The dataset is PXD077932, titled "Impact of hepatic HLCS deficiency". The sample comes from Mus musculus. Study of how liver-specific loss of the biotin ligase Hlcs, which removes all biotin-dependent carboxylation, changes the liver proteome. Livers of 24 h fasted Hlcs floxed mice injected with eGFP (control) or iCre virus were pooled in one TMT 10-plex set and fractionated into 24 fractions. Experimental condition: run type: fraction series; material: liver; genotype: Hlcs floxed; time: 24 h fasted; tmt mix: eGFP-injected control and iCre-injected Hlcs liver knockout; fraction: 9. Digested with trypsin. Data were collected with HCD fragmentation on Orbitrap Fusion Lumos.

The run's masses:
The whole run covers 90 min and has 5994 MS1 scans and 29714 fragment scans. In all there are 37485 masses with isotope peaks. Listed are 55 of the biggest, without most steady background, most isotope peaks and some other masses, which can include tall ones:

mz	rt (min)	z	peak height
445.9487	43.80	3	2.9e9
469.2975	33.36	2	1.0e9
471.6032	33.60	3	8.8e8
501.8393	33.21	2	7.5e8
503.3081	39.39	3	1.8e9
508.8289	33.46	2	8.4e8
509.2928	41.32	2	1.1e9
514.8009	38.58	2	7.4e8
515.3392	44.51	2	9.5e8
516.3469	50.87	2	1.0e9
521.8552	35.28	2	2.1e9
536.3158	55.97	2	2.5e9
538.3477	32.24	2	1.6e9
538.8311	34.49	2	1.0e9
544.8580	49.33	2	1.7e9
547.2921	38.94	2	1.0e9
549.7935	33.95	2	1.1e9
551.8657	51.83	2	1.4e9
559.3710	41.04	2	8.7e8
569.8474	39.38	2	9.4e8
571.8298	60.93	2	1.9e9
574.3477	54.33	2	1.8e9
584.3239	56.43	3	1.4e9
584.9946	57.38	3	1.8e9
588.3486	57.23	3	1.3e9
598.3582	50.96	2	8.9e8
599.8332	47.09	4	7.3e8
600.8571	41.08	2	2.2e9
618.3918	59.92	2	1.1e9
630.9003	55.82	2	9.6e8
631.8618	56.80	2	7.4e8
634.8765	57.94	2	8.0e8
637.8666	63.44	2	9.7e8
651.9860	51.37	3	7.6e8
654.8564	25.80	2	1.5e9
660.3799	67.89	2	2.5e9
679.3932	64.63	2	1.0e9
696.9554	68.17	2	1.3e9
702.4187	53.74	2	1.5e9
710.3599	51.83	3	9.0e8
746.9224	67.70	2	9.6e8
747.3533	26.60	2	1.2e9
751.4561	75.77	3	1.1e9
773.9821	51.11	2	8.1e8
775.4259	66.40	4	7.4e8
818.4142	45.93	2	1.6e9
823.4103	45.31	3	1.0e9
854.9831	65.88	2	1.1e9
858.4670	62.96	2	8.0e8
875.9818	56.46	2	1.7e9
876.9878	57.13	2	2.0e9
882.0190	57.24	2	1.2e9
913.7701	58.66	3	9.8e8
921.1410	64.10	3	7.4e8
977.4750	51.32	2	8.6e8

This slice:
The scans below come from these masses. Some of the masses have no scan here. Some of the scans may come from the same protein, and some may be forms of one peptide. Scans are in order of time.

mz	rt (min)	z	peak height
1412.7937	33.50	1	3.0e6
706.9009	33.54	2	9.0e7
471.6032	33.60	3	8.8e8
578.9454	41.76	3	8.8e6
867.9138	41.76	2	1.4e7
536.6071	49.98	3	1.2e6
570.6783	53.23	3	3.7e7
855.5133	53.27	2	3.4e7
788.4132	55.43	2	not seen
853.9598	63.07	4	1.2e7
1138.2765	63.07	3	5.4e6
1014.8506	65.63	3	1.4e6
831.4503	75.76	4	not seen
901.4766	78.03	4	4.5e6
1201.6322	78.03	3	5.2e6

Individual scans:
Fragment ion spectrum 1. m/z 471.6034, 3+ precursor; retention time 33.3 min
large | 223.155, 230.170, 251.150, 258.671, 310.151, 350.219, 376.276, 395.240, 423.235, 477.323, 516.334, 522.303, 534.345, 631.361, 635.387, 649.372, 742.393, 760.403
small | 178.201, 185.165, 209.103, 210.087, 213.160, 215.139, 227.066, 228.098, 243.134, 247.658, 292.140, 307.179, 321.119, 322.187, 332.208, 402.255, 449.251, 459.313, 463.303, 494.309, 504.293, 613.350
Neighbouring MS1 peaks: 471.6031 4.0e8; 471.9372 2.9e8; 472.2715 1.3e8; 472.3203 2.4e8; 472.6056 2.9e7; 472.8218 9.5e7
Peptide: TAHIVLEDGTK(tmt), confident
Protein: Carbamoyl-phosphate synthase [ammonia], mitochondrial (Cps1, Q8C196)
Fragment matches:
  185.165 int IV-CO
  209.103 int AH
  213.160 int IV
  215.139 int LE-CO
  223.155 int HI-CO
  230.170 whole tag
  243.134 int LE
  251.150 int HI
  258.671 y3-H2O^2
  292.140 b3-H2O
  310.151 b3
  322.187 int AHI
  350.219 int HIV
  376.276 y1
  395.240 a4
  423.235 b4
  459.313 y2-H2O
  463.303 int HIVL
  477.323 y2
  494.309 a5
  504.293 b5-H2O
  516.334 y3-H2O
  522.303 b5
  534.345 y3
  631.361 y4-H2O
  635.387 b6
  649.372 y4
  760.403 y5-H2O

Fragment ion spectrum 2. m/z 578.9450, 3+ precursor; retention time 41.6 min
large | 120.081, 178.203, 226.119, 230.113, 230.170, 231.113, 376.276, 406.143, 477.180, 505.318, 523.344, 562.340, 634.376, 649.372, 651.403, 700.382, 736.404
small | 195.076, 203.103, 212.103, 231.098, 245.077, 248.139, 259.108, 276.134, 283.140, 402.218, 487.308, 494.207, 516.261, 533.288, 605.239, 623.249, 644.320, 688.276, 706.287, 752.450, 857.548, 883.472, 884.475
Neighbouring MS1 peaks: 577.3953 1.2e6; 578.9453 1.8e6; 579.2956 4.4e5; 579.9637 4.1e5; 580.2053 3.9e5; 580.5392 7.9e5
Peptide: QFM(ox)AETQFSSGEK(tmt), confident
Protein: Caprin-1 (Caprin1, Q60865)
Fragment matches:
  120.081 imm F
  203.103 int ET-CO
  212.103 int TQ-H2O
  230.113 int TQ
  230.170 whole tag
  231.098 int ET
  248.139 a2
  259.108 b2-NH3
  276.134 b2
  376.276 y1
  406.143 b3-NH3
  477.180 b4-NH3
  487.308 y2-H2O
  494.207 b4
  505.318 y2
  562.340 y3
  605.239 b5-H2O
  623.249 b5
  649.372 y4
  706.287 b6-H2O
  736.404 y5
  883.472 y6
  884.475 y6+i

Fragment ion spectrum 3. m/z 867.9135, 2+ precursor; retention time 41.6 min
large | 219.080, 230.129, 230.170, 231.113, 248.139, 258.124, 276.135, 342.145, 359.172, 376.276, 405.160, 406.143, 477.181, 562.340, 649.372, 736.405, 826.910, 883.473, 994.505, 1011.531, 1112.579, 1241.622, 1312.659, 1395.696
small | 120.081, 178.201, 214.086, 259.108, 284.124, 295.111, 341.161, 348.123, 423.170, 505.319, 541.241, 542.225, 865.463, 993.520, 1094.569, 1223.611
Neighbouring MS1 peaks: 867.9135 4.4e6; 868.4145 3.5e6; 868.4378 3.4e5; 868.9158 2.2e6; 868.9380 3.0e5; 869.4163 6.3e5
The same neutral mass as scan 2, at another charge and at about the same time. Shared peaks include scan 2's b2, y1, y2, y3, y4, y5 and y6.
Peptide: QFM(ox)AETQFSSGEK(tmt), confident
Protein: Caprin-1 (Caprin1, Q60865)
Fragment matches:
  120.081 imm F
  219.080 int M(ox)A
  230.170 whole tag
  248.139 a2
  258.124 b2-H2O
  259.108 b2-NH3
  276.135 b2
  295.111 int FM(ox)
  348.123 int M(ox)AE
  359.172 b3-CH4SO
  376.276 y1
  405.160 b3-H2O
  406.143 b3-NH3
  423.170 b3
  477.181 b4-NH3
  505.319 y2
  562.340 y3
  649.372 y4
  736.405 y5
  865.463 y6-H2O
  883.473 y6
  993.520 y7-H2O
  994.505 y7-NH3
  1011.531 y7
  1094.569 y8-H2O
  1112.579 y8
  1223.611 y9-H2O
  1241.622 y9
  1312.659 y10
  1395.696 y11-CH4SO

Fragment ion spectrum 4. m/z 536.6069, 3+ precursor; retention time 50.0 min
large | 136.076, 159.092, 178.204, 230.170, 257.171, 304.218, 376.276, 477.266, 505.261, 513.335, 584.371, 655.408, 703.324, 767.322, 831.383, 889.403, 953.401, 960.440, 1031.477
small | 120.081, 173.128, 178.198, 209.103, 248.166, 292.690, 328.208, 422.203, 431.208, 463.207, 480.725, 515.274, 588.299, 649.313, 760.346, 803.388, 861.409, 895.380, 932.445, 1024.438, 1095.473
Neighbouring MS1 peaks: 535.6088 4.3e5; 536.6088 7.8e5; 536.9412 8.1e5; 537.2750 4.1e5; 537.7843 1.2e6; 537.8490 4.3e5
Peptide: (tmt)-GW(diox)M(ox)DWAAHK(tmt), fairly confident
Protein: Protein NDRG2 (Ndrg2, Q9QYG0)
Fragment matches:
  159.092 imm W
  209.103 int AH
  230.170 whole tag
  257.171 y2^2
  292.690 y3^2
  328.208 y4^2
  376.276 y1
  477.266 a2
  505.261 b2
  513.335 y2
  515.274 precursor-CH4SO^3
  584.371 y3
  588.299 b3-CH4SO
  655.408 y4
  703.324 b4-CH4SO
  767.322 b4
  889.403 b5-CH4SO
  953.401 b5
  960.440 b6-CH4SO
  1024.438 b6
  1031.477 b7-CH4SO
  1095.473 b7

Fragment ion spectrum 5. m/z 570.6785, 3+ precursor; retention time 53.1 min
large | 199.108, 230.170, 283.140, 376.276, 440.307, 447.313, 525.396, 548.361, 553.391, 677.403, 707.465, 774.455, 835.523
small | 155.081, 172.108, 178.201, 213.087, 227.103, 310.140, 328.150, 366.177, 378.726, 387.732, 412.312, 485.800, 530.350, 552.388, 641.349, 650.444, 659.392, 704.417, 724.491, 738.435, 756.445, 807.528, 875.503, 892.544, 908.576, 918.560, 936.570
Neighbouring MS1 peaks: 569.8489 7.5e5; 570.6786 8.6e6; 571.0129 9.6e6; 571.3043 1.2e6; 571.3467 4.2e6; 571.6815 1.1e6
Peptide: (tmt)-PLLPGQTPETAK(tmt), confident
Protein: Protein NDRG2 (Ndrg2, Q9QYG0)
Fragment matches:
  155.081 int PG
  199.108 int TP
  227.103 int PE
  230.170 whole tag
  283.140 int PGQ
  310.140 int TPE-H2O
  328.150 int TPE
  376.276 y1
  378.726 y5-H2O^2
  387.732 y5^2
  412.312 a2
  440.307 b2
  447.313 y2
  525.396 a3
  530.350 y3-H2O
  548.361 y3
  553.391 b3
  650.444 b4
  659.392 y4-H2O
  677.403 y4
  707.465 b5
  756.445 y5-H2O
  774.455 y5
  807.528 a6
  835.523 b6
  875.503 y6
  908.576 a7
  918.560 b7-H2O
  936.570 b7

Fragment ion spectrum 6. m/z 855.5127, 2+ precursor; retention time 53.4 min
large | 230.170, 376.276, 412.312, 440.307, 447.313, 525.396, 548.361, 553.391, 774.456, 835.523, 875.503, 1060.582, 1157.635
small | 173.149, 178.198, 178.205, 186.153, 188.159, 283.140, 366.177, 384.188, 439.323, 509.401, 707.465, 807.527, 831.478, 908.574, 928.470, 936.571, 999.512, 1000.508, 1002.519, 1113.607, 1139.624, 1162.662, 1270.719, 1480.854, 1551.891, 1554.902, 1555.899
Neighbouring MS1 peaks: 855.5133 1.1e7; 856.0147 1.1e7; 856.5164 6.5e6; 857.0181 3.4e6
The same neutral mass as scan 5, in a different charge state and at about the same time. The peaks in common include that scan's b5, b6, b7, y1, y2, y3, y5 and y6.
Peptide: (tmt)-PLLPGQTPETAK(tmt), confident
Protein: Protein NDRG2 (Ndrg2, Q9QYG0)
Fragment matches:
  230.170 whole tag
  283.140 int PGQ
  376.276 y1
  384.188 int PGQT
  412.312 a2
  440.307 b2
  447.313 y2
  525.396 a3
  548.361 y3
  553.391 b3
  707.465 b5
  774.456 y5
  807.527 a6
  835.523 b6
  875.503 y6
  908.574 a7
  936.571 b7
  1060.582 y8
  1139.624 y9-H2O
  1157.635 y9
  1162.662 b9
  1270.719 y10

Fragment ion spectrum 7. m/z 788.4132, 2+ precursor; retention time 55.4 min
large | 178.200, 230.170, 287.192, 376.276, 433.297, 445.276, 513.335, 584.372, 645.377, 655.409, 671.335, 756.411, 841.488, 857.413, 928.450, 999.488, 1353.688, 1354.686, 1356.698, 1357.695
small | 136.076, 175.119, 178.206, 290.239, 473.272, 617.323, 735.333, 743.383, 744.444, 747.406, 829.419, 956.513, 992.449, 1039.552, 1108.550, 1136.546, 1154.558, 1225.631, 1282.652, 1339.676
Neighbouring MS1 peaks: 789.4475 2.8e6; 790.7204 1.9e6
Against scan 4, this peptide measures about 31.99 Da lighter. Shared peaks include that scan's y1, y2, y3 and y4. Shifted by that mass: that scan's b2 to 473.272, b4 to 735.333, b6 to 992.449.
Peptide: (tmt)-GWM(ox)DWAAHK(tmt), confident
Protein: Protein NDRG2 (Ndrg2, Q9QYG0)
Fragment matches:
  230.170 whole tag
  287.192 b1
  376.276 y1
  445.276 a2
  473.272 b2
  513.335 y2
  584.372 y3
  655.409 y4
  671.335 b4-CH4SO
  735.333 b4
  756.411 precursor-CH4SO^2
  841.488 y5
  857.413 b5-CH4SO
  928.450 b6-CH4SO
  956.513 y6
  992.449 b6
  999.488 b7-CH4SO
  1039.552 y7-CH4SO
  1136.546 b8-CH4SO
  1225.631 y8-CH4SO

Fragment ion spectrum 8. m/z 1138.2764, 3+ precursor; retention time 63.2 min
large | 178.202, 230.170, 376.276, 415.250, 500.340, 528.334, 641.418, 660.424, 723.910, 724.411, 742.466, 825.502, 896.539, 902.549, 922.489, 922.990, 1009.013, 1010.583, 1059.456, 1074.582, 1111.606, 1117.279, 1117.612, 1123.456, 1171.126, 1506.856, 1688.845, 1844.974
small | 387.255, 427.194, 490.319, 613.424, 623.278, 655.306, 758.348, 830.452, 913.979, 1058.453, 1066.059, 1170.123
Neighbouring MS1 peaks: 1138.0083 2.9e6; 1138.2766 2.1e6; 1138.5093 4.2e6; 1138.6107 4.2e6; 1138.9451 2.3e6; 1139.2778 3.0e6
Peptide: (tmt)-GQILTM(ox)ANPIIGN(deam)GGAPDTTARDELGLNK(tmt), fairly confident
Protein: Carbamoyl-phosphate synthase [ammonia], mitochondrial (Cps1, Q8C196)
Fragment matches:
  230.170 whole tag
  376.276 y1
  387.255 y5^2
  415.250 b2
  490.319 y2
  500.340 a3
  528.334 b3
  613.424 a4
  641.418 b4
  660.424 y4
  723.910 y11^2
  742.466 b5
  825.502 b6-CH4SO
  896.539 b7-CH4SO
  902.549 y6
  913.979 y16-NH3^2
  922.489 y16^2
  922.990 y16^2+i
  1010.583 b8-CH4SO
  1074.582 b8
  1170.123 y21^2

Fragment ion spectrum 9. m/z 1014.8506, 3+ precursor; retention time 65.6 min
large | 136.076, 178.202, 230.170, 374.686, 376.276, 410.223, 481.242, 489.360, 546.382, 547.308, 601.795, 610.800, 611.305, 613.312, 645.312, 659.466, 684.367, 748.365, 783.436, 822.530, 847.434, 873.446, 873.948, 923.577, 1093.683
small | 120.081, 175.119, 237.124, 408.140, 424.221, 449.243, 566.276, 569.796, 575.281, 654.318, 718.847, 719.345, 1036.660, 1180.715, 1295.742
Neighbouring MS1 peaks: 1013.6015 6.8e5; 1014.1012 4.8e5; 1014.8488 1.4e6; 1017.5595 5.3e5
Peptide: (tmt)-SFM(ox)HVNTSASFYEDSGITYLGIK(tmt) picked at isotope +1, confident
Protein: Dual specificity protein phosphatase 3 (Dusp3, Q9D7X3)
Fragment matches:
  120.081 imm F
  136.076 imm Y
  230.170 whole tag
  374.686 b4^2
  376.276 y1
  408.140 int YED
  424.221 b5^2
  481.242 b6^2
  489.360 y2
  546.382 y3
  547.308 b3-CH4SO
  566.276 b8-H2O^2
  575.281 b8^2
  601.795 b9-H2O^2
  610.800 b9^2
  611.305 b3
  645.312 b10-H2O^2
  654.318 b10^2
  659.466 y4
  684.367 b4-CH4SO
  718.847 b11-H2O^2
  719.345 b11-H2O^2+i
  748.365 b4
  783.436 b5-CH4SO
  822.530 y5
  847.434 b5
  923.577 y6
  1036.660 y7
  1093.683 y8
  1180.715 y9
  1295.742 y10

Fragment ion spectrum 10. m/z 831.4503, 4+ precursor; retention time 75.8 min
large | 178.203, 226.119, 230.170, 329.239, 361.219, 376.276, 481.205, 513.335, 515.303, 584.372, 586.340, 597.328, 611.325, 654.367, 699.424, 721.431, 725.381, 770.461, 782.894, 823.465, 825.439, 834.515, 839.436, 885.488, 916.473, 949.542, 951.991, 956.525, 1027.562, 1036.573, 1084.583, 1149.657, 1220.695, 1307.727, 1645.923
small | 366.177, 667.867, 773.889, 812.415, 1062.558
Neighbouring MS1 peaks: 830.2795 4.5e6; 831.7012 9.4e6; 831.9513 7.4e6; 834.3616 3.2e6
Peptide: (tmt)-VADALAS(fo)AAGHLDDLPGALSALSDLHAHK(tmt), fairly confident
Protein: Hemoglobin subunit alpha (Hba, P01942) (or a close relative)
Fragment matches:
  226.119 int PGA
  230.170 whole tag
  329.239 b1
  361.219 y4^2
  366.177 int HLD
  376.276 y1
  481.205 int HLDD
  513.335 y2
  515.303 b3
  584.372 y3
  586.340 b4
  611.325 b11^2
  654.367 y10^2
  667.867 b12^2
  699.424 b5
  721.431 y4
  725.381 b13^2
  770.461 b6
  773.889 b14-H2O^2
  782.894 b14^2
  823.465 y14^2
  834.515 y5
  839.436 b15^2
  885.488 b7
  916.473 b17^2
  949.542 y6
  951.991 b18^2
  956.525 b8
  1027.562 b9
  1036.573 y7
  1084.583 b10
  1149.657 y8
  1220.695 y9
  1307.727 y10
  1645.923 y14

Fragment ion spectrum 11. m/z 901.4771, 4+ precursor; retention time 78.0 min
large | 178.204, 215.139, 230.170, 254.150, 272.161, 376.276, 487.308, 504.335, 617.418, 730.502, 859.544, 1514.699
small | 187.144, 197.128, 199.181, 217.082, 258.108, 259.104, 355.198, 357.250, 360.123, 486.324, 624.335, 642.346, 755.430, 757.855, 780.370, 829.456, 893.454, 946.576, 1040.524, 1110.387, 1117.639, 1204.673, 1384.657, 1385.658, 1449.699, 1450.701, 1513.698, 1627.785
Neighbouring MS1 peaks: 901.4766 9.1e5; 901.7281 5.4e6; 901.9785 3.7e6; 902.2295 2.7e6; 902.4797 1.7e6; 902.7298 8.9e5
Peptide: LTGLTSSIPDM(ox)ILGHLFSQEELSGNSELIQK(tmt), fairly confident
Protein: Protein NDRG2 (Ndrg2, Q9QYG0)
Fragment matches:
  187.144 a2
  197.128 b2-H2O
  215.139 b2
  217.082 int SE
  230.170 whole tag
  254.150 b3-H2O
  258.108 int QE
  259.104 int SGN
  272.161 b3
  360.123 int PDM(ox)
  376.276 y1
  486.324 y2-H2O
  487.308 y2-NH3
  504.335 y2
  617.418 y3
  642.346 b7-H2O
  730.502 y4
  755.430 b8-H2O
  859.544 y5
  946.576 y6
  1117.639 y8
  1204.673 y9

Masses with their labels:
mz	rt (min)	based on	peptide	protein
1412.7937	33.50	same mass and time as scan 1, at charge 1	TAHIVLEDGTK(tmt)	Cps1
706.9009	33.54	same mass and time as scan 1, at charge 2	TAHIVLEDGTK(tmt)	Cps1
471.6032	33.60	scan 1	TAHIVLEDGTK(tmt)	Cps1
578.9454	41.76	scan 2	QFM(ox)AETQFSSGEK(tmt)	Caprin1
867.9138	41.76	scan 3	QFM(ox)AETQFSSGEK(tmt)	Caprin1
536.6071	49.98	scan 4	(tmt)-GW(diox)M(ox)DWAAHK(tmt)	Ndrg2
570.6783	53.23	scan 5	(tmt)-PLLPGQTPETAK(tmt)	Ndrg2
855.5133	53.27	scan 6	(tmt)-PLLPGQTPETAK(tmt)	Ndrg2
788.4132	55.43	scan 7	(tmt)-GWM(ox)DWAAHK(tmt)	Ndrg2
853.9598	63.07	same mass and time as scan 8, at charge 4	(tmt)-GQILTM(ox)ANPIIGN(deam)GGAPDTTARDELGLNK(tmt)	Cps1
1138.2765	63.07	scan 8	(tmt)-GQILTM(ox)ANPIIGN(deam)GGAPDTTARDELGLNK(tmt)	Cps1
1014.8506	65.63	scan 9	(tmt)-SFM(ox)HVNTSASFYEDSGITYLGIK(tmt) picked at isotope +1	Dusp3
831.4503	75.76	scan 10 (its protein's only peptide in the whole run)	(tmt)-VADALAS(fo)AAGHLDDLPGALSALSDLHAHK(tmt)	Hba (or a close relative) (rests on one peptide)
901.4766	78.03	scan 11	LTGLTSSIPDM(ox)ILGHLFSQEELSGNSELIQK(tmt)	Ndrg2
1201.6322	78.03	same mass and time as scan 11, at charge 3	LTGLTSSIPDM(ox)ILGHLFSQEELSGNSELIQK(tmt)	Ndrg2

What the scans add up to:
- Scans 1 and 8: 2 peptides of Carbamoyl-phosphate synthase [ammonia], mitochondrial (Cps1, Q8C196). These scans cover residues 45-55 and 91-119 of its 1500 residues.
- Scans 4, 5, 6, 7 and 11: 3 peptides of Protein NDRG2 (Ndrg2, Q9QYG0). These scans cover residues 14-25 and 177-216 of its 371 residues.